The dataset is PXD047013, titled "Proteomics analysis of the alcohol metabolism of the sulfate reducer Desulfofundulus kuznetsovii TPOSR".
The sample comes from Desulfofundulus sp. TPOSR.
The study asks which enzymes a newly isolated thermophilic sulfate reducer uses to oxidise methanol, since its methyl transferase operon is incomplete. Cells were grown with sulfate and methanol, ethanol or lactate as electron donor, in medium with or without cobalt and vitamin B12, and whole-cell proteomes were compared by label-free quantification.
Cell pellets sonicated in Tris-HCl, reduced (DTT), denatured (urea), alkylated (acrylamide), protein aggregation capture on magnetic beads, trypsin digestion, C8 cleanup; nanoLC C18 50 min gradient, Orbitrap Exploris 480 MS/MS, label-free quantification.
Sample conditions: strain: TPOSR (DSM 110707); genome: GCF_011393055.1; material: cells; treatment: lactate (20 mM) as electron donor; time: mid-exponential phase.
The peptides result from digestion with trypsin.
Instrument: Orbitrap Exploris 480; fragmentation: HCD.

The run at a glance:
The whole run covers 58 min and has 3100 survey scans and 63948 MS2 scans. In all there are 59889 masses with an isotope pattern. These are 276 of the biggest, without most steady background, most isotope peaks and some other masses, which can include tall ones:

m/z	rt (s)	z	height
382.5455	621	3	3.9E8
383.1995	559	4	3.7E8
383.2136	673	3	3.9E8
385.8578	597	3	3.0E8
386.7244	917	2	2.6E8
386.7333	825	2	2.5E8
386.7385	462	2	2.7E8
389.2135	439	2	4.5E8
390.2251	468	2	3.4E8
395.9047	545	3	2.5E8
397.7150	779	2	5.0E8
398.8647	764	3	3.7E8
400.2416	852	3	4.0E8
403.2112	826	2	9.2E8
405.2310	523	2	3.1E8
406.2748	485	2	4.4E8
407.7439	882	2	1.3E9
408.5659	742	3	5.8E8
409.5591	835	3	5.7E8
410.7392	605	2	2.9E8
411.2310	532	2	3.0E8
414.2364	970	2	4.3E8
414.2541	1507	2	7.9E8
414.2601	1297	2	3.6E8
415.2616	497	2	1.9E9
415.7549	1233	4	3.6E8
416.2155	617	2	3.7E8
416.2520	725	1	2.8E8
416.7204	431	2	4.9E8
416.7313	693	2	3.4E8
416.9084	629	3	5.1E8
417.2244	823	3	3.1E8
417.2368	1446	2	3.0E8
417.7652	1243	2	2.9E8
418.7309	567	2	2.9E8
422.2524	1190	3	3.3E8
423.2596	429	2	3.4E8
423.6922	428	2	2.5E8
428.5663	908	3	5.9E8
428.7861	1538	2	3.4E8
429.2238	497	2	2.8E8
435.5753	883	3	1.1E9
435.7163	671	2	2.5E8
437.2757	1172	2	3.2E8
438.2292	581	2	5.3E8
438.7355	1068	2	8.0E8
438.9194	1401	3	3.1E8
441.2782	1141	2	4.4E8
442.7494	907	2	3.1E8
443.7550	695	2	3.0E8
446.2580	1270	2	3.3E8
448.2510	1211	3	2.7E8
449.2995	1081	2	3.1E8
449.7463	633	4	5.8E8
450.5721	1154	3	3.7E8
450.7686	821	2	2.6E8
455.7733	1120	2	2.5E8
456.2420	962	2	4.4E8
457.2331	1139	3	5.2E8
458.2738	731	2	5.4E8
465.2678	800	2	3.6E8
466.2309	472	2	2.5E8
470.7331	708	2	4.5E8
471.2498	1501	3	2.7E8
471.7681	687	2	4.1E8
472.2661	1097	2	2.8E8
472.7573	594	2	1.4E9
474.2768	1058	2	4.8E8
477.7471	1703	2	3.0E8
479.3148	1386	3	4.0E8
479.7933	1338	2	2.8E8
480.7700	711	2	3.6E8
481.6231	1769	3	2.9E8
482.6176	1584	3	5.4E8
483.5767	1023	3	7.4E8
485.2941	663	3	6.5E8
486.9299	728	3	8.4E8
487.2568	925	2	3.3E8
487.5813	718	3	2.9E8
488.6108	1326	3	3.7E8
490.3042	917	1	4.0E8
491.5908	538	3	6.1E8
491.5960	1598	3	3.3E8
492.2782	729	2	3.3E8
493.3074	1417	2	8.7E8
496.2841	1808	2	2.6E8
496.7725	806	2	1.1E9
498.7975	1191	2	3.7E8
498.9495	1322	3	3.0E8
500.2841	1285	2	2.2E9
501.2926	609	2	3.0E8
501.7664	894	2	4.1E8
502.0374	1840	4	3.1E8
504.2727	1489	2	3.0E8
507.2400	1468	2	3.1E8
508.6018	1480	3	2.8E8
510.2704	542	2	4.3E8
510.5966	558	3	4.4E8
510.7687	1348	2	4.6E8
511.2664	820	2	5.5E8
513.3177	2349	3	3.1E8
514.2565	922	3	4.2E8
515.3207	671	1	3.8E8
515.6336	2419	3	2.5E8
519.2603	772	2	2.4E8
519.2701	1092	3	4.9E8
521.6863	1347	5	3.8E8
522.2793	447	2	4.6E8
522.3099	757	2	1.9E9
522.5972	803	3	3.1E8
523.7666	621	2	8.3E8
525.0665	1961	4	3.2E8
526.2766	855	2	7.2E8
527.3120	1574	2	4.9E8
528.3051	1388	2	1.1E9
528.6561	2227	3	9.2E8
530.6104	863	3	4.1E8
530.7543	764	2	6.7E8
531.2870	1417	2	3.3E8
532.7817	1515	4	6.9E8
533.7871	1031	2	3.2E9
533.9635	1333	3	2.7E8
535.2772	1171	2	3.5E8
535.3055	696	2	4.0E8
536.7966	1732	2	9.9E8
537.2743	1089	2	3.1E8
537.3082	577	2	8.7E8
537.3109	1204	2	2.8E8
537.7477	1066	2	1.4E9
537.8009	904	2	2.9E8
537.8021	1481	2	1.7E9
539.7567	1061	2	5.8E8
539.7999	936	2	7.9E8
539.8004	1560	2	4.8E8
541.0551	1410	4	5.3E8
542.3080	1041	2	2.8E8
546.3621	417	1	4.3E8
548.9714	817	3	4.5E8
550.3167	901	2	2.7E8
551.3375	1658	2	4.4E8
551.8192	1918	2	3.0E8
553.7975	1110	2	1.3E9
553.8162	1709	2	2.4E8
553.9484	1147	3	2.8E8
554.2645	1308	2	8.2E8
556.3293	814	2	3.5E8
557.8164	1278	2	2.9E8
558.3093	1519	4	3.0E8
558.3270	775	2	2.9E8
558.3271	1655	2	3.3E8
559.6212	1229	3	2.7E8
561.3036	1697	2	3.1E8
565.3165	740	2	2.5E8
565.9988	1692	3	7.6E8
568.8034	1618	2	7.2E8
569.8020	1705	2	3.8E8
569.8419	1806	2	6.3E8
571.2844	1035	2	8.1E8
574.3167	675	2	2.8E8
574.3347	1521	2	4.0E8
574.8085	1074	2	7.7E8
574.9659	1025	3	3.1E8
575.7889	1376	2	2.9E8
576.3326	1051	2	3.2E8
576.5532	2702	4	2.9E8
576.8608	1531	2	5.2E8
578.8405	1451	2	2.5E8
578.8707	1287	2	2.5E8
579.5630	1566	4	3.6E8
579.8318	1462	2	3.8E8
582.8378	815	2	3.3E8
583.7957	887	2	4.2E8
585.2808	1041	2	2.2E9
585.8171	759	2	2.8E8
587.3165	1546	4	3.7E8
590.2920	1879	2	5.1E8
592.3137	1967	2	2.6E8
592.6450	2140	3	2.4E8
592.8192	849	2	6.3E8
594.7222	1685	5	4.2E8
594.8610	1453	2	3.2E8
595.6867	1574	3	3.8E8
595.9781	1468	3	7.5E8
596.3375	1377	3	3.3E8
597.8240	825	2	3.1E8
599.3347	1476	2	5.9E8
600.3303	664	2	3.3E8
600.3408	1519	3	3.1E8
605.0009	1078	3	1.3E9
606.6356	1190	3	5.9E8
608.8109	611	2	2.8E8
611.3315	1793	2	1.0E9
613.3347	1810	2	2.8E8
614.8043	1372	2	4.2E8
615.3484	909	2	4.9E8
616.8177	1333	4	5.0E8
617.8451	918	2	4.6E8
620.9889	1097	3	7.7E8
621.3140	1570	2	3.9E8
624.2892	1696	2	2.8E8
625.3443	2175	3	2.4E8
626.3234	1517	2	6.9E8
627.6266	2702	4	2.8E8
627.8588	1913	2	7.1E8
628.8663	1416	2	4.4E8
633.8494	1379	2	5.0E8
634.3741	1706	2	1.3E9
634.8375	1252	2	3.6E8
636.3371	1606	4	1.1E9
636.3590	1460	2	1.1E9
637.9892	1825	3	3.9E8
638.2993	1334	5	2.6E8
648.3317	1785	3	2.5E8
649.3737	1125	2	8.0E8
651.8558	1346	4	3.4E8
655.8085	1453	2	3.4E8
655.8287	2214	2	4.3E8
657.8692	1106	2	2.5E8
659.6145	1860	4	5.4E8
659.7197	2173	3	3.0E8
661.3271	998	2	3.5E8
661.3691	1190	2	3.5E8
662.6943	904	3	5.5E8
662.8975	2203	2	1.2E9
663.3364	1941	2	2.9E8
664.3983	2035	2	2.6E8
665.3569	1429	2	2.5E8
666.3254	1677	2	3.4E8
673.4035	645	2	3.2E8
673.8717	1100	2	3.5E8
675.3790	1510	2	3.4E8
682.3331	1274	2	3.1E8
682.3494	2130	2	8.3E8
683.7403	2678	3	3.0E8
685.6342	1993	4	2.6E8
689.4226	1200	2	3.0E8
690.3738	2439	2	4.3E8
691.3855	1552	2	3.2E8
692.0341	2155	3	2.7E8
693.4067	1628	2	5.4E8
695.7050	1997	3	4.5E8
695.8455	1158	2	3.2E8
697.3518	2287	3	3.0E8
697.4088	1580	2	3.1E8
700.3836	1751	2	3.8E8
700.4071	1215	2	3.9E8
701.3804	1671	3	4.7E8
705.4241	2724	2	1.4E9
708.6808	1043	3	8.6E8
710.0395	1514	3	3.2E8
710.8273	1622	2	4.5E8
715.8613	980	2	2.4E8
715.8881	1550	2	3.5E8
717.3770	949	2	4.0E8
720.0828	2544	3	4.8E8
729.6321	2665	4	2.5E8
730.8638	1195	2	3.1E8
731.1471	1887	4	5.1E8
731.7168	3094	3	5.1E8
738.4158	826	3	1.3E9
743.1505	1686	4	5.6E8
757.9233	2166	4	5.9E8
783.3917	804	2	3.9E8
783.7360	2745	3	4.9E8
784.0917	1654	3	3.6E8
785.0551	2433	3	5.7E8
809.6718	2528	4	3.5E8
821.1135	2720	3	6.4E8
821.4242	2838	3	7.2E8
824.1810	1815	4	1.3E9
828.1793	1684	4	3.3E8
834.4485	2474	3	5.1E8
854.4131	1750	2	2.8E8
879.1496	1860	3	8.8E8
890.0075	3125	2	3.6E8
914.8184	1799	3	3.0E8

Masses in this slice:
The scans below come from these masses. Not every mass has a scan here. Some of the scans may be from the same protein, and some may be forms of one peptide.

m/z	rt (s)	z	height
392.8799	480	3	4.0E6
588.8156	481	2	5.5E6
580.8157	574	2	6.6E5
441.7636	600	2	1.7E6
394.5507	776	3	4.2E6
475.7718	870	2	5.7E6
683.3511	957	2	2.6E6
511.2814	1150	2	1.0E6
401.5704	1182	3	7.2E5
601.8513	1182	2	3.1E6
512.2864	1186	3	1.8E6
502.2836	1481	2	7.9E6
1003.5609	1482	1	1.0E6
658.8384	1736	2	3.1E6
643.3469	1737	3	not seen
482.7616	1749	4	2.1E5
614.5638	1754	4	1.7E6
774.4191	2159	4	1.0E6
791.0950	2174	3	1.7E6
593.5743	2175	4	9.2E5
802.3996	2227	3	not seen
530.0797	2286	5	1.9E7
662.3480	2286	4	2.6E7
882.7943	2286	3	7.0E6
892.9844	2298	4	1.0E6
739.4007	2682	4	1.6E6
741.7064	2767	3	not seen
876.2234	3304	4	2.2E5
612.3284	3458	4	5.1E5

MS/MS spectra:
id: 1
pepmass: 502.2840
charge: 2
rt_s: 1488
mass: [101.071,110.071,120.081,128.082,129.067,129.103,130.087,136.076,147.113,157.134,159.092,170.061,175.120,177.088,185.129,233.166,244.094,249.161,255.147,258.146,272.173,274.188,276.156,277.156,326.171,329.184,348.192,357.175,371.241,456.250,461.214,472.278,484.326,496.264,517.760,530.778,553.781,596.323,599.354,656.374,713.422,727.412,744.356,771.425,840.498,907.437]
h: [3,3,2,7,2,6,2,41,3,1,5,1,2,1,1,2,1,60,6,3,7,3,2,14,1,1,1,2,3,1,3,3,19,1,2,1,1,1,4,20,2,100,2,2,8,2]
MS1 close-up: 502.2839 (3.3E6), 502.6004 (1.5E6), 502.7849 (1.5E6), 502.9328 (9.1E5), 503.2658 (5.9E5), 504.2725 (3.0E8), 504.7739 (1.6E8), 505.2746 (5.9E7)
Labelled peaks:
- 175.120: y1+ +R
- 272.173: y2+ +P
- 371.241: y3+ +V
- 484.326: y4+ +I
- 599.354: y5+ +D
- 656.374: y6+ +G
- 727.412: y7+ +A
- 840.498: y8+ +I
- 277.156: b2+ +YI
- 348.192: b3+ +A
- 255.147: y2-NH3+
- 249.161: a2+
- 101.071: internal AG-CO
- 129.067: internal AG
- 157.134: internal IA-CO
- 185.129: internal IA
- 244.094: internal AGD
- 357.175: internal IAGD
- 136.076: immonium Y
Candidate sequences:
  YIAGDIVPR (99%)
Protein: Dissimilatory sulfite reductase alpha subunit (SAMN02745219_00872, A0A1M6D9M2, Desulfofundulus thermosubterraneus)

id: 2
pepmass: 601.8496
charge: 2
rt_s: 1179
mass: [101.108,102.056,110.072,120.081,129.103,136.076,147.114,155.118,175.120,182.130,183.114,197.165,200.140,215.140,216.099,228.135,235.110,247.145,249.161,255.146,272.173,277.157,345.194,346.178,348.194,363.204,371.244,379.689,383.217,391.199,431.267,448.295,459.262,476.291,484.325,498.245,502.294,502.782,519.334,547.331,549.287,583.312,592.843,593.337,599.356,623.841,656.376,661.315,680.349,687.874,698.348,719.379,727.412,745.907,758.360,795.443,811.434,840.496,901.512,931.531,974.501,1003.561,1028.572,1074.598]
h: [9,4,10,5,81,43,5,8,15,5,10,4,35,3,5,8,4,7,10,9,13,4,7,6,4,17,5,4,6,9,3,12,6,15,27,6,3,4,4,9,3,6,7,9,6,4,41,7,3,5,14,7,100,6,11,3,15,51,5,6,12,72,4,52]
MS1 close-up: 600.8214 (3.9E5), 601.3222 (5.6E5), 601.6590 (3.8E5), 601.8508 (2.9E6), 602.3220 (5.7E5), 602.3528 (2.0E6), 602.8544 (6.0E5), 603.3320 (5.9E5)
Relative to scan 1, the neutral mass is about 199.13 Da heavier. The peaks in common include that scan's y1+, y2+, y3+, y4+, y5+, y6+, y7+ and y8+. Shifted by that mass: scan 1's b2+ to 476.291 (b4+ here), b3+ to 547.331 (b5+ here).
Labelled peaks:
- 175.120: y1+ +R
- 272.173: y2+ +P
- 371.244: y3+ +V
- 484.325: y4+ +I
- 599.356: y5+ +D
- 656.376: y6+ +G
- 727.412: y7+ +A
- 840.496: y8+ +I
- 1003.561: y9+ +Y
- 1074.598: y10+ +A
- 200.140: b2+ +KA
- 363.204: b3+ +Y
- 476.291: b4+ +I
- 547.331: b5+ +A
- 719.379: b7+ +GD
- 931.531: b9+ +IV
- 1028.572: b10+ +P
- 255.146: y2-NH3+
- 182.130: b2-H2O+
- 183.114: b2-NH3+
- 345.194: b3-H2O+
- 346.178: b3-NH3+
- 459.262: b4-NH3+
- 101.108: a1+
- 448.295: a4+
- 519.334: a5+
- 592.843: p-H2O++
- 593.337: p-NH3++
- 235.110: internal AY
- 249.161: internal YI-CO
- 277.157: internal YI
- 348.194: internal AYI
- 136.076: immonium Y
Candidate sequences:
  KAYIAGDIVPR (99%)
Protein: Dissimilatory sulfite reductase alpha subunit (SAMN02745219_00872, A0A1M6D9M2, Desulfofundulus thermosubterraneus)

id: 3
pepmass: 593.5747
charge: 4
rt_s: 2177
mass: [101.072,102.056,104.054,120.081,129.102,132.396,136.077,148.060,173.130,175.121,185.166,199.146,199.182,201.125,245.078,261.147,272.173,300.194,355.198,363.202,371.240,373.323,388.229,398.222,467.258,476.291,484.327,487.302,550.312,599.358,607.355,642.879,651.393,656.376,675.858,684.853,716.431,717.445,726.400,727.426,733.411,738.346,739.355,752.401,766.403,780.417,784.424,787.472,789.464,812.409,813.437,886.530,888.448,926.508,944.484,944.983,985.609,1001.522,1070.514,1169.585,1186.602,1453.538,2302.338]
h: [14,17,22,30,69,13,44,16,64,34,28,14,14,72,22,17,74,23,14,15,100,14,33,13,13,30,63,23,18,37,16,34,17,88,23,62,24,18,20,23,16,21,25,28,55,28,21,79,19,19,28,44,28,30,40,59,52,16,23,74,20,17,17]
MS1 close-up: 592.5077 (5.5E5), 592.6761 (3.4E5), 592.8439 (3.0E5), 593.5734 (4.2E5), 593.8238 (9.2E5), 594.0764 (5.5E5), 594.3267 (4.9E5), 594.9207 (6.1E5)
Against scan 2, this peptide measures about 1168.59 Da heavier. Shared peaks include scan 2's y1+, y2+, y3+, y4+, y5+, y6+ and y7+.
Labelled peaks:
- 175.121: y1+ +R
- 272.173: y2+ +P
- 371.240: y3+ +V
- 484.327: y4+ +I
- 599.358: y5+ +D
- 656.376: y6+ +G
- 727.426: y7+ +A
- 651.393: y12++
- 245.078: b2+ +DE
- 1070.514: b9+
- 1169.585: b10+ +V
- 684.853: b12++ +KA
- 766.403: b13++ +Y
- 944.484: b17++
- 355.198: y7-H2O++
- 642.879: y12-NH3++
- 675.858: b12-H2O++
- 363.202: internal KAY
- 476.291: internal KAYI
- 101.072: immonium Q
- 102.056: immonium E
- 136.077: immonium Y
- 944.983: b17++ isotope
Candidate sequences:
  DEIRIDQEAVKAYIAGDIVPR (99%)
Protein: Dissimilatory sulfite reductase alpha subunit (SAMN02745219_00872, A0A1M6D9M2, Desulfofundulus thermosubterraneus)

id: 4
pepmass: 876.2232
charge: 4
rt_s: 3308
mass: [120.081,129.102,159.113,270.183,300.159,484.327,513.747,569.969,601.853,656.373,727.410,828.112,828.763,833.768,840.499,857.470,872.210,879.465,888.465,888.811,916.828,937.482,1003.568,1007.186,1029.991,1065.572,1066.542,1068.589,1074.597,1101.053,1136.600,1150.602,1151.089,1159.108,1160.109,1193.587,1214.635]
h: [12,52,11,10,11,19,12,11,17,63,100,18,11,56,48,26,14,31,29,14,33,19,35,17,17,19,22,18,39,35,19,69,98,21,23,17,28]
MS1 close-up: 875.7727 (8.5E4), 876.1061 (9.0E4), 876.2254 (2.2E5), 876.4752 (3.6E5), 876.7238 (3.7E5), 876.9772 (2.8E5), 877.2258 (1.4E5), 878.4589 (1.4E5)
Compared with scan 3, this peptide measures about 1130.59 Da heavier. The peaks in common include scan 3's y4+, y6+ and y7+.
Labelled peaks:
- 484.327: y4+
- 656.373: y6+ +GD
- 727.410: y7+ +A
- 840.499: y8+ +I
- 1003.568: y9+ +Y
- 1074.597: y10+ +A
- 601.853: y11++ +K
- 300.159: b3+ +ADI
- 879.465: b15++
- 1101.053: b19++
- 1150.602: b20++ +V
- 1214.635: b21++ +K
- 833.768: b22+++ +A
- 120.081: immonium F
Candidate sequences:
  ADIAFIGTWRDEIRIDQEAVKAYIAGDIVPR (90%)
Protein: Dissimilatory sulfite reductase alpha subunit (SAMN02745219_00872, A0A1M6D9M2, Desulfofundulus thermosubterraneus)

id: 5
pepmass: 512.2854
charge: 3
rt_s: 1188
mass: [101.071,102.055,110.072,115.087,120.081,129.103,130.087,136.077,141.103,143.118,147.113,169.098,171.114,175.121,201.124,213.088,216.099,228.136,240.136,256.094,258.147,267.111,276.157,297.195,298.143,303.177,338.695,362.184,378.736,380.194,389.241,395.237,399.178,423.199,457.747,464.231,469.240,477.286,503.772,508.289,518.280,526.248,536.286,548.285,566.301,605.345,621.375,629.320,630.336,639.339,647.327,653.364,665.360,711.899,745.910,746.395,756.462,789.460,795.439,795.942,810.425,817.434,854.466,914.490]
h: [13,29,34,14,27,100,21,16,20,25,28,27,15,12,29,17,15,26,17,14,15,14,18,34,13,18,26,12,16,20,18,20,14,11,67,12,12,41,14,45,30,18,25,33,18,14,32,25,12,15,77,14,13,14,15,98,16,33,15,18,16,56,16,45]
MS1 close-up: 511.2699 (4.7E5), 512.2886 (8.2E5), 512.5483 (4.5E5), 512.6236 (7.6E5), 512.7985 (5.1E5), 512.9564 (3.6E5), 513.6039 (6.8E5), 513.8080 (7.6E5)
Labelled peaks:
- 147.113: y1+ +K
- 276.157: y2+ +E
- 389.241: y3+ +L
- 518.280: y4+ +E
- 647.327: y5+ +E
- 746.395: y6+ +V
- 817.434: y7+ +A
- 914.490: y8+ +P
- 457.747: y8++
- 508.289: b4+
- 621.375: b5+ +I
- 789.460: b7+ +PA
- 395.237: b7++
- 129.103: y1-H2O+
- 130.087: y1-NH3+
- 258.147: y2-H2O+
- 629.320: y5-H2O+
- 141.103: internal PA-CO
- 143.118: internal AV-CO
- 169.098: internal PA
- 171.114: internal AV
- 267.111: internal HE
- 362.184: internal HEI-H2O
- 380.194: internal HEI
- 639.339: internal PAVEEL
- 102.055: immonium E
- 110.072: immonium H
Candidate sequences:
  IKHEIPAVEELEK (90%)
Protein: Dissimilatory sulfite reductase alpha subunit (SAMN02745219_00872, A0A1M6D9M2, Desulfofundulus thermosubterraneus)

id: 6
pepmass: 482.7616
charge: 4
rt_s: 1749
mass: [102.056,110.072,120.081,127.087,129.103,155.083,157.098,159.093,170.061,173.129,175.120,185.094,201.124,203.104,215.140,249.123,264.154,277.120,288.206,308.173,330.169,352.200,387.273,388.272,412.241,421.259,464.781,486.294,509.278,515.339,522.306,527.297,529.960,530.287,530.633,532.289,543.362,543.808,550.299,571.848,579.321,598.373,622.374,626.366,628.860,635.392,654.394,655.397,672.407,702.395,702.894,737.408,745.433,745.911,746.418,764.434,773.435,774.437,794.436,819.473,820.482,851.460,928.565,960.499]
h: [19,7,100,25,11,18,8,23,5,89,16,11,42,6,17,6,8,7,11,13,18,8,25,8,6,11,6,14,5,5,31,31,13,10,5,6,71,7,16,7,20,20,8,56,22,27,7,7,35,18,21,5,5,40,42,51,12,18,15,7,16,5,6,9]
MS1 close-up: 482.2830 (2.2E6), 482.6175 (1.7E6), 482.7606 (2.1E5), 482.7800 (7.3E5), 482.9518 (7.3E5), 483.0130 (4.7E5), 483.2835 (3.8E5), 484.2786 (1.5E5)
Labelled peaks:
- 175.120: y1+ +R
- 515.339: y4+ +ALR
- 486.294: y8++
- 543.808: y9++ +D
- 579.321: y10++ +A
- 628.860: y11++ +V
- 702.395: y12++ +F
- 745.911: y13++ +S
- 794.436: y14++ +P
- 529.960: y14+++
- 155.083: b2+ +GP
- 127.087: a2+
- 102.056: immonium E
- 120.081: immonium F
- 159.093: immonium W
- 702.894: y12++ isotope
- 746.418: y13++ isotope
Candidate sequences:
  GPWPSFVADAKQEALRR (99%)
Protein: Dissimilatory sulfite reductase alpha subunit (SAMN02745219_00872, A0A1M6D9M2, Desulfofundulus thermosubterraneus)
Probable co-eluting peptide: ERIQVFEGVVIR (3+), giving y2+ 288.206, y3+ 387.273, b4+ 527.297, y5+ 543.362, b5+ 626.366, y6+ 672.407, b6+ 773.435, y7+ 819.473

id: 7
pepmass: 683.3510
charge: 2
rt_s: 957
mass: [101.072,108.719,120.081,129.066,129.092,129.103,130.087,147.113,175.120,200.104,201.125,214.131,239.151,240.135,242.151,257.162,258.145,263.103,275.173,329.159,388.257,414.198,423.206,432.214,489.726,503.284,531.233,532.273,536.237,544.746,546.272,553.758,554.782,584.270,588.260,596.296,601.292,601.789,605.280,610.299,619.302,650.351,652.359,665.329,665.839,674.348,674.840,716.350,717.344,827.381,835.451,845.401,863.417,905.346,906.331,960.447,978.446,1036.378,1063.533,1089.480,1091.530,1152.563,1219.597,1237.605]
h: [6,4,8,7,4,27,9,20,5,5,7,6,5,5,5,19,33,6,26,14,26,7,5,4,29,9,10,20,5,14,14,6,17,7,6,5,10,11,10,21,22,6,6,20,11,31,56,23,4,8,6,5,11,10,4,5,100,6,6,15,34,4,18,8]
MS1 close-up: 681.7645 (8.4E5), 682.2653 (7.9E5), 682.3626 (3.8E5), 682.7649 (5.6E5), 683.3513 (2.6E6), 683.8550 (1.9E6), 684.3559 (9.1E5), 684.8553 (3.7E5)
Labelled peaks:
- 147.113: y1+ +K
- 275.173: y2+ +Q
- 388.257: y3+ +I
- 503.284: y4+ +D
- 650.351: y5+ +F
- 1152.563: y9+
- 214.131: b2+ +GR
- 329.159: b3+ +D
- 531.233: b4+ +W(+15.99)
- 588.260: b5+ +G
- 716.350: b6+ +K
- 863.417: b7+ +F
- 432.214: b7++
- 978.446: b8+ +D
- 489.726: b8++
- 1091.530: b9+ +I
- 546.272: b9++
- 1219.597: b10+ +Q
- 610.299: b10++
- 129.103: y1-H2O+
- 130.087: y1-NH3+
- 257.162: y2-H2O+
- 258.145: y2-NH3+
- 845.401: b7-H2O+
- 423.206: b7-H2O++
- 960.447: b8-H2O+
- 601.292: b10-H2O++
- 601.789: b10-NH3++
- 1063.533: a9+
- 674.348: p-H2O++
- 674.840: p-NH3++
- 242.151: internal IQ
- 263.103: internal FD
- 101.072: immonium Q
- 120.081: immonium F
Candidate sequences:
  GRDW(+15.99)GKFDIQK (90%)
Protein: a variant or close relative of Dissimilatory sulfite reductase alpha subunit (SAMN02745219_00872, A0A1M6D9M2, Desulfofundulus thermosubterraneus)

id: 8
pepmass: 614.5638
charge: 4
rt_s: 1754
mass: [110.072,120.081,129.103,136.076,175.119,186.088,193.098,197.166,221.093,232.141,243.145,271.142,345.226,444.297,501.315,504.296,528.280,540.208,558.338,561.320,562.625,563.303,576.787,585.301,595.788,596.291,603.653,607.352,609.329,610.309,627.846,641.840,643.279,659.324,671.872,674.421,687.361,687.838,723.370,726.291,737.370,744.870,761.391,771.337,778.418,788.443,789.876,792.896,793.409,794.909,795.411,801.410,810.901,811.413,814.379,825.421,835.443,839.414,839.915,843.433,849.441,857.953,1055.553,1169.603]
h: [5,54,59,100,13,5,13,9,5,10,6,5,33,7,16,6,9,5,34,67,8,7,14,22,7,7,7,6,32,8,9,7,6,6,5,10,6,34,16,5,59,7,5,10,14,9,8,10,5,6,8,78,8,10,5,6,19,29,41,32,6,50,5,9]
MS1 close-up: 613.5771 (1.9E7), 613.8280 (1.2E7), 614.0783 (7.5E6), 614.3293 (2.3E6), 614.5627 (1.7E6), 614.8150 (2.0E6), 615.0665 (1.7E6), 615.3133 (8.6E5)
Labelled peaks:
- 175.119: y1+ +R
- 232.141: y2+ +G
- 345.226: y3+ +I
- 444.297: y4+ +V
- 501.315: y5+ +G
- 558.338: y6+ +G
- 778.418: y8+ +YG
- 835.443: y9+ +G
- 540.208: b5+
- 726.291: b6+ +W
- 659.324: b12++
- 687.838: b13++ +G
- 737.370: b14++ +V
- 810.901: b15++ +F
- 839.414: b16++ +G
- 761.391: y8-NH3+
- 610.309: p-NH3++++
- 193.098: internal GY-CO
- 221.093: internal GY
- 271.142: internal GGGV
- 110.072: immonium H
- 120.081: immonium F
- 136.076: immonium Y
- 839.915: b16++ isotope
Candidate sequences:
  DGETHWKHGGIVGVFGYGGGVIGR (99%)
Protein: Dissimilatory sulfite reductase alpha subunit (SAMN02745219_00872, A0A1M6D9M2, Desulfofundulus thermosubterraneus)

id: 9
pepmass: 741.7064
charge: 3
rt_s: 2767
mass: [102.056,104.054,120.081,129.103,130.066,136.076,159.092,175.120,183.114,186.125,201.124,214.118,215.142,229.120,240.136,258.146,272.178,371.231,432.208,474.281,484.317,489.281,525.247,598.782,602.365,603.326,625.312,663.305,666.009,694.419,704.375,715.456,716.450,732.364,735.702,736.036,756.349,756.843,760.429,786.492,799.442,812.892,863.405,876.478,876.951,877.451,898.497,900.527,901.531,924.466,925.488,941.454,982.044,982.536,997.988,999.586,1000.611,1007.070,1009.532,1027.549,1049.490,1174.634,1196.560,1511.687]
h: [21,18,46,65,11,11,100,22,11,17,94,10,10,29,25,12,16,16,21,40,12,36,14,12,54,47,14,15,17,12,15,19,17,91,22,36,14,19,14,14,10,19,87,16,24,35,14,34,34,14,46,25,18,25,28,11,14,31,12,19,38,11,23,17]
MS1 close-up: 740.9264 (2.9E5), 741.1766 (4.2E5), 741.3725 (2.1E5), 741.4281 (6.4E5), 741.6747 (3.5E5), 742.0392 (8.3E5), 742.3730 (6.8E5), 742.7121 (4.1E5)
Labelled peaks:
- 175.120: y1+ +R
- 474.281: y4+ +GKN
- 603.326: y5+ +E
- 732.364: y6+ +E
- 863.405: y7+ +M
- 432.208: y7++
- 1049.490: y8+ +W
- 525.247: y8++
- 1196.560: y9+ +F
- 598.782: y9++
- 663.305: y10++ +E
- 1511.687: y11+ +W
- 756.349: y11++
- 812.892: y12++ +I
- 941.454: y14++ +EK
- 997.988: y15++ +I
- 229.120: b2+ +EV
- 898.497: b7+
- 1027.549: b8+ +E
- 1174.634: b9+ +F
- 694.419: b6-H2O+
- 1009.532: b8-H2O+
- 102.056: a1+
- 201.124: a2+
- 735.702: p-H2O+++
- 736.036: p-NH3+++
- 186.125: internal GK
- 240.136: internal EK-H2O
- 258.146: internal EK
- 371.231: internal IEK
- 484.317: internal IEKI
- 104.054: immonium M
- 120.081: immonium F
- 159.092: immonium W
Candidate sequences:
  EVIEKIWEFWMEEGKNR (99%)
Protein: a variant or close relative of Dissimilatory sulfite reductase alpha subunit (SAMN02745219_00872, A0A1M6D9M2, Desulfofundulus thermosubterraneus)

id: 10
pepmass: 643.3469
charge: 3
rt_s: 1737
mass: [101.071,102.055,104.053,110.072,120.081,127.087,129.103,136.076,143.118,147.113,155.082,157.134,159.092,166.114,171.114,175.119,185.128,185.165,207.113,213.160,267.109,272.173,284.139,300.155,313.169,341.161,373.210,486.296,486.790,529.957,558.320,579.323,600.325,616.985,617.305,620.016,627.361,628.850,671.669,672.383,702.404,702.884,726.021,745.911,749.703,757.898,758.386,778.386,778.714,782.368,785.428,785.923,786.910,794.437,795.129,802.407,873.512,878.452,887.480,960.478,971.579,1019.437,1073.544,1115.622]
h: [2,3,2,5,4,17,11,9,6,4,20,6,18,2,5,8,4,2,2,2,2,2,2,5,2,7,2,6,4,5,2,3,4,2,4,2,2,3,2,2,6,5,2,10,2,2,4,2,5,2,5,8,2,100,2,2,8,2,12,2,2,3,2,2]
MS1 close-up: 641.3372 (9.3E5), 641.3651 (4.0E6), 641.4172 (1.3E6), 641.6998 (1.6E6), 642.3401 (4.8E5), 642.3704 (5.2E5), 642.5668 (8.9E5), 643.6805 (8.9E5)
Same neutral mass as scan 6, in a different charge state and at about the same time. The peaks in common include scan 6's y1+, y8++, y10++, y11++, y12++, y13++, y14++ and y14+++.
Labelled peaks:
- 175.119: y1+ +R
- 166.114: y2++ +R
- 971.579: y8+
- 486.296: y8++
- 579.323: y10++ +AD
- 628.850: y11++ +V
- 702.404: y12++ +F
- 745.911: y13++ +S
- 794.437: y14++ +P
- 529.957: y14+++
- 887.480: y15++ +W
- 155.082: b2+ +GP
- 341.161: b3+ +W
- 627.361: y5-NH3+
- 785.428: y14-H2O++
- 785.923: y14-NH3++
- 127.087: a2+
- 313.169: a3+
- 143.118: internal VA-CO
- 157.134: internal AL-CO
- 171.114: internal VA
- 185.128: internal AL
- 284.139: internal PW
- 101.071: immonium Q
- 102.055: immonium E
- 120.081: immonium F
- 159.092: immonium W
Candidate sequences:
  GPWPSFVADAKQEALRR (99%)
Protein: Dissimilatory sulfite reductase alpha subunit (SAMN02745219_00872, A0A1M6D9M2, Desulfofundulus thermosubterraneus)

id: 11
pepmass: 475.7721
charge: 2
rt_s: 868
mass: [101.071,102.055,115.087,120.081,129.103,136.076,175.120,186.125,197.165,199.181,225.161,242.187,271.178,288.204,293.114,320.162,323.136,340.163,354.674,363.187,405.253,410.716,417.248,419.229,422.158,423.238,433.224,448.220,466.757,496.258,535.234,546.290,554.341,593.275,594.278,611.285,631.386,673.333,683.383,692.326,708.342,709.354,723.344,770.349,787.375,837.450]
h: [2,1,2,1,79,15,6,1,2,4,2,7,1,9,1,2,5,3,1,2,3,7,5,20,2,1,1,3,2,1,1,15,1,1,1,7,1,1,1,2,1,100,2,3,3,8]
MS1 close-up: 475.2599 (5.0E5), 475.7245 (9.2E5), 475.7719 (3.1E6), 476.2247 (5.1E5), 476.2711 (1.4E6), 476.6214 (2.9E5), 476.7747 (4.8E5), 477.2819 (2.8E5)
Labelled peaks:
- 175.120: y1+ +R
- 288.204: y2+ +L
- 417.248: y3+ +E
- 546.290: y4+ +E
- 709.354: y5+ +Y
- 837.450: y6+ +K
- 419.229: y6++
- 242.187: b2+ +LK
- 405.253: b3+ +Y
- 271.178: y2-NH3+
- 692.326: y5-NH3+
- 410.716: y6-NH3++
- 225.161: b2-NH3+
- 293.114: internal YE
- 422.158: internal YEE
- 102.055: immonium E
- 136.076: immonium Y
Candidate sequences:
  LKYEELR (99%)
Protein: Dissimilatory sulfite reductase alpha subunit (SAMN02745219_00872, A0A1M6D9M2, Desulfofundulus thermosubterraneus)

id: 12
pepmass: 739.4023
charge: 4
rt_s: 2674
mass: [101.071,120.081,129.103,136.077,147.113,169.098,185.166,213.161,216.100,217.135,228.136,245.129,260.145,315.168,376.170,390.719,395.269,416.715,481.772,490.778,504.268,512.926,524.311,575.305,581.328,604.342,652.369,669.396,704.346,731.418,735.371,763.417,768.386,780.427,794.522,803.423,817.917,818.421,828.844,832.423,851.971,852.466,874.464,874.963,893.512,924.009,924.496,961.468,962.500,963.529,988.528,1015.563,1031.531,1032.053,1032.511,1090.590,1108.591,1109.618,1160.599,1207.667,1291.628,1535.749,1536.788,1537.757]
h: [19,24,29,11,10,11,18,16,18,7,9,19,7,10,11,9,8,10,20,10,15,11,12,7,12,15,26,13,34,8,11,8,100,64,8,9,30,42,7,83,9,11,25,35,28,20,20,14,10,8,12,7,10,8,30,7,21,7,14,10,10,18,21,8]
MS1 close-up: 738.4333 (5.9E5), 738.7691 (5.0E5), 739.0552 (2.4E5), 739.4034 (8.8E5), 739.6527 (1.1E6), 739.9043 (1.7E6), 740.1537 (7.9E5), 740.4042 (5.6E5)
Labelled peaks:
- 147.113: y1+ +K
- 735.371: y6+
- 832.423: y7+ +P
- 416.715: y7++
- 961.468: y8+ +E
- 1032.511: y9+ +A
- 1160.599: y10+ +K
- 169.098: b2+ +AP
- 395.269: b4+ +IL
- 524.311: b5+ +E
- 581.328: b6+ +G
- 652.369: b7+ +A
- 780.427: b8+ +Q
- 893.512: b9+ +I
- 129.103: y1-H2O+
- 101.071: immonium Q
- 120.081: immonium F
- 136.077: immonium Y
Candidate sequences:
  APILEGAQIAQVIVPFM(+15.99)KAEPPYDNVK (98%)
Protein: Dissimilatory sulfite reductase alpha subunit (SAMN02745219_00872, A0A1M6D9M2, Desulfofundulus thermosubterraneus)

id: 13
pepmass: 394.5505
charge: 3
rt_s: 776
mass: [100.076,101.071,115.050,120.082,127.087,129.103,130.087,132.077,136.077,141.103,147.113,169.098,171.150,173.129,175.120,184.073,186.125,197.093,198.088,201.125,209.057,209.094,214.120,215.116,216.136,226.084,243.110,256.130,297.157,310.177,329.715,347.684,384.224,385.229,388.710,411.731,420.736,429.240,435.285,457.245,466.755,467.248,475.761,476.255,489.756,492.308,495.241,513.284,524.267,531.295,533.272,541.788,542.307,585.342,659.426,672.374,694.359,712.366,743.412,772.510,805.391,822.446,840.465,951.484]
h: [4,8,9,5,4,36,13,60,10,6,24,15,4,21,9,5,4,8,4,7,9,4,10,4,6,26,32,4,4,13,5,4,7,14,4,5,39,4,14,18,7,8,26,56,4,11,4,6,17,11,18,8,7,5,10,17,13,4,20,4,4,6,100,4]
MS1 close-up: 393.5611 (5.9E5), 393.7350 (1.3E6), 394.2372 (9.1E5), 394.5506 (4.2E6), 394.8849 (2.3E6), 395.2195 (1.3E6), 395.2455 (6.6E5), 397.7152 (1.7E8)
Labelled peaks:
- 147.113: y1+ +K
- 310.177: y2+ +Y
- 457.245: y3+ +F
- 585.342: y4+ +K
- 672.374: y5+ +S
- 743.412: y6+ +A
- 840.465: y7+ +P
- 420.736: y7++
- 541.788: y9++ +NQ
- 214.120: b2+ +VN
- 129.103: y1-H2O+
- 130.087: y1-NH3+
- 411.731: y7-H2O++
- 475.761: y8-H2O++
- 476.255: y8-NH3++
- 533.272: y9-NH3++
- 197.093: b2-NH3+
- 186.125: a2+
- 141.103: internal PA-CO
- 169.098: internal PA
- 215.116: internal NQ-CO
- 216.136: internal SK
- 243.110: internal NQ
- 256.130: internal PAS
- 297.157: internal QPA
- 384.224: internal PASK
- 531.295: internal PASKF
- 694.359: internal PASKFY
- 101.071: immonium Q
- 120.082: immonium F
- 136.077: immonium Y
Candidate sequences:
  VNQPASKFYK (99%)
Protein: Dissimilatory sulfite reductase alpha subunit (SAMN02745219_00872, A0A1M6D9M2, Desulfofundulus thermosubterraneus)

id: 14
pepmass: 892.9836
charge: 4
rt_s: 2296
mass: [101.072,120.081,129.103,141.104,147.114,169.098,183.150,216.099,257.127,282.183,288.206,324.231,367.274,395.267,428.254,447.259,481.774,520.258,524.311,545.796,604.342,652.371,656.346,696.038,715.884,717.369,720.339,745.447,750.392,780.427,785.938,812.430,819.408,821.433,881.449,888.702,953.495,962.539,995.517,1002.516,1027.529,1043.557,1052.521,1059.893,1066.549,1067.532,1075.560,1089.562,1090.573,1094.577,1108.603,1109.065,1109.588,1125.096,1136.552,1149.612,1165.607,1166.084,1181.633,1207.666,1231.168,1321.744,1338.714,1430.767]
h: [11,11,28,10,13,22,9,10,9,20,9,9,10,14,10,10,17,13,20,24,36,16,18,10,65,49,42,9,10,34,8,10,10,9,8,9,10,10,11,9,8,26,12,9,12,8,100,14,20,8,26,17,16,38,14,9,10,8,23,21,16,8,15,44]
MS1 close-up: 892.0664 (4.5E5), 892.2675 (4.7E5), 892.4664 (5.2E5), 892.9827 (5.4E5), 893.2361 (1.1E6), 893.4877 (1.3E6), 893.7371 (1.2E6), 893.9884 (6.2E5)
Labelled peaks:
- 147.114: y1+ +K
- 745.447: y6+
- 1430.767: y12+
- 715.884: y12++
- 169.098: b2+ +AP
- 282.183: b3+ +I
- 395.267: b4+ +L
- 524.311: b5+ +E
- 652.371: b7+ +GA
- 780.427: b8+ +Q
- 129.103: y1-H2O+
- 1109.588: b21-NH3++
- 141.104: a2+
- 367.274: a4+
- 257.127: internal GAQ
- 324.231: internal PIL
- 101.072: immonium Q
- 120.081: immonium F
Candidate sequences:
  APILEGAQIAQ(+0.98)VIVPFMKTEPPYDNVKEVIEK at M+1 (60%)
  APILEGAQIAQVIVPFMKTEPPYDNVKEVIEK at M+2 (30%)
Deamidation and a 13C precursor both add about 1 Da.
Protein: a variant or close relative of Dissimilatory sulfite reductase alpha subunit (SAMN02745219_00872, A0A1M6D9M2, Desulfofundulus thermosubterraneus)

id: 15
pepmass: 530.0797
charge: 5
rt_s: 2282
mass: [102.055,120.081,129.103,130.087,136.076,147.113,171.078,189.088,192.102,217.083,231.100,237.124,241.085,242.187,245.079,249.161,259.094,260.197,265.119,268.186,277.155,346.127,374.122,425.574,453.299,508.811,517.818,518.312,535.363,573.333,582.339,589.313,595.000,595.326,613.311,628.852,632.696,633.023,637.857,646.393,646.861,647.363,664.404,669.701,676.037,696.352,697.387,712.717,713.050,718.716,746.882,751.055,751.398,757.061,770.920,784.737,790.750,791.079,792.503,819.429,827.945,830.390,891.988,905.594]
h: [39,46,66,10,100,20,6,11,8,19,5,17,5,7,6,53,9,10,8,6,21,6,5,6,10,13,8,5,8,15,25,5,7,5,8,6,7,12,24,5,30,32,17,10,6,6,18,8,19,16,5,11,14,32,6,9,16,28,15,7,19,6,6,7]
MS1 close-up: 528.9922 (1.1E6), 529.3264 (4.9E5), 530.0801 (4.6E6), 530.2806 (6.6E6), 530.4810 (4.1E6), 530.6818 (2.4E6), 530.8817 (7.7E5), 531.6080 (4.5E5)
Labelled peaks:
- 147.113: y1+ +K
- 260.197: y2+ +I
- 535.363: y4+ +FK
- 268.186: y4++
- 664.404: y5+ +E
- 792.503: y6+ +K
- 905.594: y7+ +L
- 453.299: y7++
- 517.818: y8++ +E
- 582.339: y9++ +E
- 646.861: y10++ +E
- 697.387: y11++ +T
- 770.920: y12++ +F
- 827.945: y13++ +N
- 891.988: y14++ +K
- 595.000: y14+++
- 632.696: y15+++ +L
- 718.716: y17+++ +EE
- 757.061: y18+++ +D
- 790.750: y19+++ +T
- 277.155: b2+ +IY
- 129.103: y1-H2O+
- 130.087: y1-NH3+
- 242.187: y2-H2O+
- 646.393: y5-H2O+
- 508.811: y8-H2O++
- 573.333: y9-H2O++
- 637.857: y10-H2O++
- 819.429: y13-NH3++
- 249.161: a2+
- 189.088: internal TD-CO
- 217.083: internal TD
- 231.100: internal TE
- 237.124: internal YT-CO
- 241.085: internal EE-H2O
- 245.079: internal DE
- 259.094: internal EE
- 265.119: internal YT
- 346.127: internal TDE
- 374.122: internal DEE
- 102.055: immonium E
- 120.081: immonium F
- 136.076: immonium Y
- 647.363: y10++ isotope
- 791.079: y19+++ isotope
Candidate sequences:
  IYTDEELKNFTEEELKEFKIK (99%)
Protein: Dissimilatory sulfite reductase alpha subunit (SAMN02745219_00872, A0A1M6D9M2, Desulfofundulus thermosubterraneus)

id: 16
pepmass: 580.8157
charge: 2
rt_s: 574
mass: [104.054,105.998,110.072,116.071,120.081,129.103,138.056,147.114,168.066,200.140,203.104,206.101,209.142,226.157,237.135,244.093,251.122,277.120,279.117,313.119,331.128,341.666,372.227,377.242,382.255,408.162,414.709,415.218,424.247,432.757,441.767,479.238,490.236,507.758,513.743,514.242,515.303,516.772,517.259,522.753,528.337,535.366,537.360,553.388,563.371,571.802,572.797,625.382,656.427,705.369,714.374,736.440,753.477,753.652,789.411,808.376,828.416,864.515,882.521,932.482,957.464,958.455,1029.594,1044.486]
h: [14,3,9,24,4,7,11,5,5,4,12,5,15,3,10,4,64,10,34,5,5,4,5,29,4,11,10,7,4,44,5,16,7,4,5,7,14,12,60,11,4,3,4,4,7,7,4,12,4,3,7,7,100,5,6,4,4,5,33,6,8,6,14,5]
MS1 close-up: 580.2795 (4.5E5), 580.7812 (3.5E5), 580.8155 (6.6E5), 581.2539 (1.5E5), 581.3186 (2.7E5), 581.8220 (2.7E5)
Labelled peaks:
- 147.114: y1+ +K
- 372.227: y3+ +PQ
- 528.337: y4+ +R
- 656.427: y5+ +K
- 753.477: y6+ +P
- 377.242: y6++
- 882.521: y7+ +E
- 441.767: y7++
- 1029.594: y8+ +F
- 515.303: y8++
- 279.117: b2+ +MF
- 408.162: b3+ +E
- 789.411: b6+ +PKR
- 507.758: b8++ +PQ
- 129.103: y1-H2O+
- 736.440: y6-NH3+
- 864.515: y7-H2O+
- 432.757: y7-H2O++
- 251.122: a2+
- 226.157: internal PK
- 277.120: internal FE
- 104.054: immonium M
- 120.081: immonium F
Candidate sequences:
  MFEPKRPQK (90%)
Protein: Dissimilatory sulfite reductase alpha subunit (SAMN02745219_00872, A0A1M6D9M2, Desulfofundulus thermosubterraneus)

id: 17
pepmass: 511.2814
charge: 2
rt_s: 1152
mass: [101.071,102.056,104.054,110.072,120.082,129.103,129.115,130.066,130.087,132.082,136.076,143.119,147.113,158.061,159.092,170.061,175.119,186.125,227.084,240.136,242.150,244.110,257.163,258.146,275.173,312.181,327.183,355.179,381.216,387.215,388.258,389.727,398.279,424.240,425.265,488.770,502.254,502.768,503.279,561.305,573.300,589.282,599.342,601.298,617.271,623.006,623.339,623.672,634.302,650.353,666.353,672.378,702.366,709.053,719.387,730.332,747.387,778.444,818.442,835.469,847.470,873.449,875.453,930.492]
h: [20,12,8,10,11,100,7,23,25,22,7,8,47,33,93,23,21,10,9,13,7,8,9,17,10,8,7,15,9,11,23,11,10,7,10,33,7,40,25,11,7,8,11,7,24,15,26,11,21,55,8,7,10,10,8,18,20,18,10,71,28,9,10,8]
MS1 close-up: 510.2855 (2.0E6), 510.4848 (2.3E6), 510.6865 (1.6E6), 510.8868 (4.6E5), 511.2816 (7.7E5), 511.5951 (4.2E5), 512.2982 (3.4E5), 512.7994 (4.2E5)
Relative to scan 7, the neutral mass is about 344.14 Da lighter. Recurring here: that scan's y1+, y2+, y3+, y4+ and y5+. Shifted by that mass: that scan's b8+ to 634.302 (b5+ here), b9+ to 747.387 (b6+ here), b10+ to 875.453 (b7+ here).
Labelled peaks:
- 147.113: y1+ +K
- 275.173: y2+ +Q
- 388.258: y3+ +I
- 503.279: y4+ +D
- 650.353: y5+ +F
- 778.444: y6+ +K
- 389.727: y6++
- 835.469: y7+ +G
- 244.110: b2+ +WG
- 634.302: b5+ +KFD
- 747.387: b6+ +I
- 875.453: b7+ +Q
- 129.103: y1-H2O+
- 130.087: y1-NH3+
- 257.163: y2-H2O+
- 258.146: y2-NH3+
- 381.216: y6-NH3++
- 818.442: y7-NH3+
- 355.179: b3-NH3+
- 502.254: b4-NH3+
- 617.271: b5-NH3+
- 719.387: a6+
- 502.768: p-NH3++
- 186.125: internal GK
- 242.150: internal IQ
- 101.071: immonium Q
- 120.082: immonium F
- 159.092: immonium W
Candidate sequences:
  WGKFDIQK (99%)
Protein: Dissimilatory sulfite reductase alpha subunit (SAMN02745219_00872, A0A1M6D9M2, Desulfofundulus thermosubterraneus)

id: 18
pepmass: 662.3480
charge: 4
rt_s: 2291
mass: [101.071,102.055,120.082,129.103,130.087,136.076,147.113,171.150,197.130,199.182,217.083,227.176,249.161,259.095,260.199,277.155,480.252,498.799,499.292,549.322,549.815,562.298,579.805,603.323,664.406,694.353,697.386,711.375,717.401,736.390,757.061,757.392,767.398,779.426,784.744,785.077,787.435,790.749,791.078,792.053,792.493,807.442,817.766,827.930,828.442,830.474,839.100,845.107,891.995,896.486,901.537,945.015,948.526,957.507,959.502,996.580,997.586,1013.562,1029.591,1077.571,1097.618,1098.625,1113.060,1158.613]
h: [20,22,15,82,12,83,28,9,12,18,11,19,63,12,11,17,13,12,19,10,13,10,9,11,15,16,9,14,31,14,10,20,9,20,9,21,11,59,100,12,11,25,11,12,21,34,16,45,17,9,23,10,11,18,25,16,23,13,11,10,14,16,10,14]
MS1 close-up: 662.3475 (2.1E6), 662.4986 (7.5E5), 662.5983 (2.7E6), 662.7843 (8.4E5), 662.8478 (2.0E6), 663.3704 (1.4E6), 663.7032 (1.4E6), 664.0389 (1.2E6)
Same neutral mass as scan 15, in a different charge state and at about the same time. Recurring here: that scan's y2+, y5+, y6+, y11++, y13++, y14++, y18+++ and y19+++.
Labelled peaks:
- 147.113: y1+ +K
- 260.199: y2+ +I
- 664.406: y5+ +EFK
- 792.493: y6+ +K
- 697.386: y11++
- 827.930: y13++ +NF
- 891.995: y14++ +K
- 948.526: y15++ +L
- 1077.571: y17++ +EE
- 757.061: y18+++ +D
- 790.749: y19+++ +T
- 845.107: y20+++ +Y
- 277.155: b2+ +IY
- 129.103: y1-H2O+
- 130.087: y1-NH3+
- 249.161: a2+
- 102.055: immonium E
- 120.082: immonium F
- 136.076: immonium Y
- 757.392: y18+++ isotope
- 791.078: y19+++ isotope
Candidate sequences:
  IYTDEELKNFTEEELKEFKIK (99%)
Protein: Dissimilatory sulfite reductase alpha subunit (SAMN02745219_00872, A0A1M6D9M2, Desulfofundulus thermosubterraneus)

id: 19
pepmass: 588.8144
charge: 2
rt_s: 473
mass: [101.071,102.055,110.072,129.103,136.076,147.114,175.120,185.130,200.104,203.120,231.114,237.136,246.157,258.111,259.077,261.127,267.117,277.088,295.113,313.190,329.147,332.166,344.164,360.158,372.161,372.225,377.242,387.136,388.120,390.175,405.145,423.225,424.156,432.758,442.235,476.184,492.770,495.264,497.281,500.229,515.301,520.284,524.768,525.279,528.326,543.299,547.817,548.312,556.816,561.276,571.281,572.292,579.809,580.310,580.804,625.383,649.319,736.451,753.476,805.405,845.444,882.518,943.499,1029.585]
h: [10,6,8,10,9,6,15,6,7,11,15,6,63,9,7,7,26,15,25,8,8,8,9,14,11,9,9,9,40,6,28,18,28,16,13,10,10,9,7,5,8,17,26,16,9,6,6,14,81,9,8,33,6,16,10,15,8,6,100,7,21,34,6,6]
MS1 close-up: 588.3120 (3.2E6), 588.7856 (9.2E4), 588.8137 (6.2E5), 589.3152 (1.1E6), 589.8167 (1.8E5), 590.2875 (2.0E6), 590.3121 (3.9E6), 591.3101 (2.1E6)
Against scan 16, this peptide measures about 16.00 Da heavier. Shared peaks include scan 16's y1+, y3+, y4+, y6+, y6++, y7+, y8+ and y8++. Shifted by that mass: scan 16's b2+ to 295.113, b3+ to 424.156, b6+ to 805.405.
Labelled peaks:
- 147.114: y1+ +K
- 372.225: y3+ +PQ
- 528.326: y4+ +R
- 753.476: y6+ +PK
- 377.242: y6++
- 882.518: y7+ +E
- 1029.585: y8+ +F
- 515.301: y8++
- 295.113: b2+ +M(+15.99)F
- 424.156: b3+ +E
- 805.405: b6+ +PKR
- 129.103: y1-H2O+
- 736.451: y6-NH3+
- 432.758: y7-H2O++
- 231.114: b2-CH4SO+
- 360.158: b3-CH4SO+
- 267.117: a2+
- 556.816: p-CH4SO++
- 579.809: p-H2O++
- 101.071: immonium Q
- 102.055: immonium E
Candidate sequences:
  M(+15.99)FEPKRPQK (99%)
Protein: Dissimilatory sulfite reductase alpha subunit (SAMN02745219_00872, A0A1M6D9M2, Desulfofundulus thermosubterraneus)

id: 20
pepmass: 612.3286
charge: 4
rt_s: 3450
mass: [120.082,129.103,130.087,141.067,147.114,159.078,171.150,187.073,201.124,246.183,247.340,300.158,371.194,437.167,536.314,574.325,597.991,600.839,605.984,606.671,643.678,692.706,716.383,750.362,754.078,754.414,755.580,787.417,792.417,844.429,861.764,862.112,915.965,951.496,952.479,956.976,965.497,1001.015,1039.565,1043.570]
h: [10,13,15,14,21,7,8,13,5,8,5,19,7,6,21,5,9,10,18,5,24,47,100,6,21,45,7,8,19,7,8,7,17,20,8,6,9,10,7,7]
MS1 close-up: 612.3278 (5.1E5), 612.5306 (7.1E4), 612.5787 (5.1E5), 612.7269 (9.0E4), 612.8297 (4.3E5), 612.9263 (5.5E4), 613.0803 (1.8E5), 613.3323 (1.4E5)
Labelled peaks:
- 147.114: y1+ +K
- 246.183: y2+ +V
- 574.325: y5+ +QEA
- 536.314: y9++
- 600.839: y10++ +E
- 605.984: y15+++
- 643.678: y16+++ +I
- 692.706: y17+++ +F
- 716.383: y18+++ +A
- 754.078: y19+++ +I
- 792.417: y20+++ +D
- 187.073: b2+ +AD
- 300.158: b3+ +I
- 371.194: b4+ +A
- 1001.015: b17++
- 129.103: y1-H2O+
- 130.087: y1-NH3+
- 159.078: a2+
- 120.082: immonium F
- 754.414: y19+++ isotope
Candidate sequences:
  ADIAFIGTWRDEIRIDQEAVK (99%)
Protein: Dissimilatory sulfite reductase alpha subunit (SAMN02745219_00872, A0A1M6D9M2, Desulfofundulus thermosubterraneus)

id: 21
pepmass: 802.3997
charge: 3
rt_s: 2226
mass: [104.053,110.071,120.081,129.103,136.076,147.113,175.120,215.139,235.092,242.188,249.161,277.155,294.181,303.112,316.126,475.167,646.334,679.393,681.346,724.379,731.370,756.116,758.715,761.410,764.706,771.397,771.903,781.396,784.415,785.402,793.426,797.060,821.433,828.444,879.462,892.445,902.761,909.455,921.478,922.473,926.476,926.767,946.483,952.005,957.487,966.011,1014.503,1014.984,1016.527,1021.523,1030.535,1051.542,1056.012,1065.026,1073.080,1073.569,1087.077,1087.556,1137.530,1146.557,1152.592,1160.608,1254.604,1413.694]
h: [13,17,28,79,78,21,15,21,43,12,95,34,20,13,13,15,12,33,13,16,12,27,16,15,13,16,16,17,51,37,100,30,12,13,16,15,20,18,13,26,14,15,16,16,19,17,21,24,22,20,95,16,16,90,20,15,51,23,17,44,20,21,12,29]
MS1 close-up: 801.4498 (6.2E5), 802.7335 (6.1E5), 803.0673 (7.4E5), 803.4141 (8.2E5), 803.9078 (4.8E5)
Compared with scan 15, the neutral mass is about 241.18 Da lighter. Shared peaks include scan 15's b2+ and y1+. Moved by the same mass, divided by the ion's charge: scan 15's y4+ to 294.181 (y2+ here), y14++ to 771.397 (y12++ here).
Labelled peaks:
- 147.113: y1+ +K
- 294.181: y2+ +F
- 922.473: y7+
- 1051.542: y8+ +E
- 1152.592: y9+ +T
- 1413.694: y11+ +NF
- 771.397: y12++ +K
- 892.445: y14++ +EL
- 1014.503: y16++ +DE
- 1065.026: y17++ +T
- 1146.557: y18++ +Y
- 764.706: y18+++
- 277.155: b2+ +IY
- 129.103: y1-H2O+
- 1056.012: y17-H2O++
- 1137.530: y18-H2O++
- 249.161: a2+
- 475.167: internal TDEE
- 120.081: immonium F
- 136.076: immonium Y
- 771.903: y12++ isotope
Candidate sequences:
  IYTDEELKNFTEEELKEFK (99%)
Protein: Dissimilatory sulfite reductase alpha subunit (SAMN02745219_00872, A0A1M6D9M2, Desulfofundulus thermosubterraneus)

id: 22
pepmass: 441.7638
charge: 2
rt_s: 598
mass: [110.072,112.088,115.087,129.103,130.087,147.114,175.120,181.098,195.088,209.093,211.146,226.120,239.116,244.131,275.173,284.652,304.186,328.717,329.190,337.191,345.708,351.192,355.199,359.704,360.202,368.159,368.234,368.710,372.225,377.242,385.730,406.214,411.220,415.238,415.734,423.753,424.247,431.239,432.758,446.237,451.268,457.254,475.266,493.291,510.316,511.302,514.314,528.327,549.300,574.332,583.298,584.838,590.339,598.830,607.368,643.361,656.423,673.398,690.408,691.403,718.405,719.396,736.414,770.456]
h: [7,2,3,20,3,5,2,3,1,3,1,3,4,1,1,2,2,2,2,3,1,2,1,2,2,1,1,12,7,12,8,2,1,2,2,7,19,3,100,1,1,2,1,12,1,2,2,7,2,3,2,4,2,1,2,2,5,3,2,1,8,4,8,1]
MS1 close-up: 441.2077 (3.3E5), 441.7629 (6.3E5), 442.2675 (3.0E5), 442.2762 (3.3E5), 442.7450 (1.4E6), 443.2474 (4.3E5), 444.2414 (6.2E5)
Compared with scan 16, the neutral mass is about 278.10 Da lighter. Recurring here: that scan's y1+, y3+, y4+, y5+ and y6++. Shifted by that mass, divided by the ion's charge: that scan's b6+ to 511.302 (b4+ here), b8++ to 368.710 (b6++ here).
Labelled peaks:
- 147.114: y1+ +K
- 275.173: y2+ +Q
- 372.225: y3+ +P
- 528.327: y4+ +R
- 656.423: y5+ +K
- 328.717: y5++
- 377.242: y6++ +P
- 355.199: b3+ +EPK
- 511.302: b4+ +R
- 736.414: b6+ +PQ
- 368.710: b6++
- 129.103: y1-H2O+
- 130.087: y1-NH3+
- 510.316: y4-H2O+
- 209.093: b2-H2O+
- 337.191: b3-H2O+
- 493.291: b4-H2O+
- 590.339: b5-H2O+
- 718.405: b6-H2O+
- 359.704: b6-H2O++
- 360.202: b6-NH3++
- 432.758: p-H2O++
- 226.120: internal PQ
- 607.368: internal PKRPQ
- 112.088: immonium R-NH3
Candidate sequences:
  EPKRPQK (99%)
Protein: Dissimilatory sulfite reductase alpha subunit (SAMN02745219_00872, A0A1M6D9M2, Desulfofundulus thermosubterraneus)

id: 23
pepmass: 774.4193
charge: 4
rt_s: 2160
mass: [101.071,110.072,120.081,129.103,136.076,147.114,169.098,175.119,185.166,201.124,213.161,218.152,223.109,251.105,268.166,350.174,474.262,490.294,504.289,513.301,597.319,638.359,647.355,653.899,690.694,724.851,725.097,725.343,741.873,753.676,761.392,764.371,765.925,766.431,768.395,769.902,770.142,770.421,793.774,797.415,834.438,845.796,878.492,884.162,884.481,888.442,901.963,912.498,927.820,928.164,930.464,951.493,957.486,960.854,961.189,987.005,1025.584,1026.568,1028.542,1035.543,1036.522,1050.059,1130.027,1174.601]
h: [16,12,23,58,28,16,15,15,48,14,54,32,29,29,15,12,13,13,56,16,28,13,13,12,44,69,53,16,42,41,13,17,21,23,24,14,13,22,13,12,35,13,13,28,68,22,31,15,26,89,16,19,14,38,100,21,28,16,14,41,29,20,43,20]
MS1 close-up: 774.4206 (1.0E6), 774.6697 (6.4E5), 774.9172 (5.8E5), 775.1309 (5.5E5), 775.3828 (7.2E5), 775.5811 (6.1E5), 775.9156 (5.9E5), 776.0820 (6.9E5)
Labelled peaks:
- 147.114: y1+ +K
- 218.152: y2+ +A
- 834.438: y8+
- 1174.601: y11+ +GPW
- 901.963: y16++
- 951.493: y17++ +V
- 987.005: y18++ +A
- 1035.543: y19++ +P
- 690.694: y19+++
- 912.498: b7+
- 1025.584: b8+ +I
- 513.301: b8++
- 129.103: y1-H2O+
- 201.124: y2-NH3+
- 766.431: b6-NH3+
- 504.289: b8-H2O++
- 638.359: b11-NH3++
- 769.902: p-H2O++++
- 268.166: internal PAV
- 110.072: immonium H
- 120.081: immonium F
Candidate sequences:
  EFKIKHEIPAVEELEKGPWPSFVADAK (90%)
Protein: Dissimilatory sulfite reductase alpha subunit (SAMN02745219_00872, A0A1M6D9M2, Desulfofundulus thermosubterraneus)

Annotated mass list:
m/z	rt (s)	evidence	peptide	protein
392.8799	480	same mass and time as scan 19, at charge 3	M(+15.99)FEPKRPQK	Dissimilatory sulfite reductase alpha subunit (A0A1M6D9M2)
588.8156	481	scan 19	M(+15.99)FEPKRPQK	Dissimilatory sulfite reductase alpha subunit (A0A1M6D9M2)
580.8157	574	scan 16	MFEPKRPQK	Dissimilatory sulfite reductase alpha subunit (A0A1M6D9M2)
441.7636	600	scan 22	EPKRPQK	Dissimilatory sulfite reductase alpha subunit (A0A1M6D9M2)
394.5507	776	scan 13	VNQPASKFYK	Dissimilatory sulfite reductase alpha subunit (A0A1M6D9M2)
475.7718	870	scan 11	LKYEELR	Dissimilatory sulfite reductase alpha subunit (A0A1M6D9M2)
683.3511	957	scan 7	GRDW(+15.99)GKFDIQK	a variant or close relative of Dissimilatory sulfite reductase alpha subunit (A0A1M6D9M2)
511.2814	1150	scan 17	WGKFDIQK	Dissimilatory sulfite reductase alpha subunit (A0A1M6D9M2)
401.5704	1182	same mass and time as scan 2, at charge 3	KAYIAGDIVPR	Dissimilatory sulfite reductase alpha subunit (A0A1M6D9M2)
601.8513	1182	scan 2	KAYIAGDIVPR	Dissimilatory sulfite reductase alpha subunit (A0A1M6D9M2)
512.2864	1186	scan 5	IKHEIPAVEELEK	Dissimilatory sulfite reductase alpha subunit (A0A1M6D9M2)
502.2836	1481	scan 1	YIAGDIVPR	Dissimilatory sulfite reductase alpha subunit (A0A1M6D9M2)
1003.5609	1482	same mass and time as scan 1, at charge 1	YIAGDIVPR	Dissimilatory sulfite reductase alpha subunit (A0A1M6D9M2)
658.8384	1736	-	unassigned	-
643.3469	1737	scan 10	GPWPSFVADAKQEALRR	Dissimilatory sulfite reductase alpha subunit (A0A1M6D9M2)
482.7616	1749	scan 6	GPWPSFVADAKQEALRR	Dissimilatory sulfite reductase alpha subunit (A0A1M6D9M2)
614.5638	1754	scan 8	DGETHWKHGGIVGVFGYGGGVIGR	Dissimilatory sulfite reductase alpha subunit (A0A1M6D9M2)
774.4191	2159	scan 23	EFKIKHEIPAVEELEKGPWPSFVADAK	Dissimilatory sulfite reductase alpha subunit (A0A1M6D9M2)
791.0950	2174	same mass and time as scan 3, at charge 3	DEIRIDQEAVKAYIAGDIVPR	Dissimilatory sulfite reductase alpha subunit (A0A1M6D9M2)
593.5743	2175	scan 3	DEIRIDQEAVKAYIAGDIVPR	Dissimilatory sulfite reductase alpha subunit (A0A1M6D9M2)
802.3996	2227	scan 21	IYTDEELKNFTEEELKEFK	Dissimilatory sulfite reductase alpha subunit (A0A1M6D9M2)
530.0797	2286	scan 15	IYTDEELKNFTEEELKEFKIK	Dissimilatory sulfite reductase alpha subunit (A0A1M6D9M2)
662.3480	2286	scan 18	IYTDEELKNFTEEELKEFKIK	Dissimilatory sulfite reductase alpha subunit (A0A1M6D9M2)
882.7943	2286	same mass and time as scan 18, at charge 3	IYTDEELKNFTEEELKEFKIK	Dissimilatory sulfite reductase alpha subunit (A0A1M6D9M2)
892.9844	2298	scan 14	APILEGAQIAQ(+0.98)VIVPFMKTEPPYDNVKEVIEK at M+1 (uncertain)	a variant or close relative of Dissimilatory sulfite reductase alpha subunit (A0A1M6D9M2)
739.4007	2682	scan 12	APILEGAQIAQVIVPFM(+15.99)KAEPPYDNVK	Dissimilatory sulfite reductase alpha subunit (A0A1M6D9M2)
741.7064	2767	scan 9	EVIEKIWEFWMEEGKNR	a variant or close relative of Dissimilatory sulfite reductase alpha subunit (A0A1M6D9M2)
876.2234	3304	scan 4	ADIAFIGTWRDEIRIDQEAVKAYIAGDIVPR	Dissimilatory sulfite reductase alpha subunit (A0A1M6D9M2)
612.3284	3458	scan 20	ADIAFIGTWRDEIRIDQEAVK	Dissimilatory sulfite reductase alpha subunit (A0A1M6D9M2)

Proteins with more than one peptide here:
- Scans 1, 2, 3, 4, 5, 6, 7, 8, 9, 10, 11, 12, 13, 14, 15, 16, 17, 18, 19, 20, 21, 22 and 23: 20 peptides of Dissimilatory sulfite reductase alpha subunit (SAMN02745219_00872, A0A1M6D9M2, Desulfofundulus thermosubterraneus) or of its close relatives.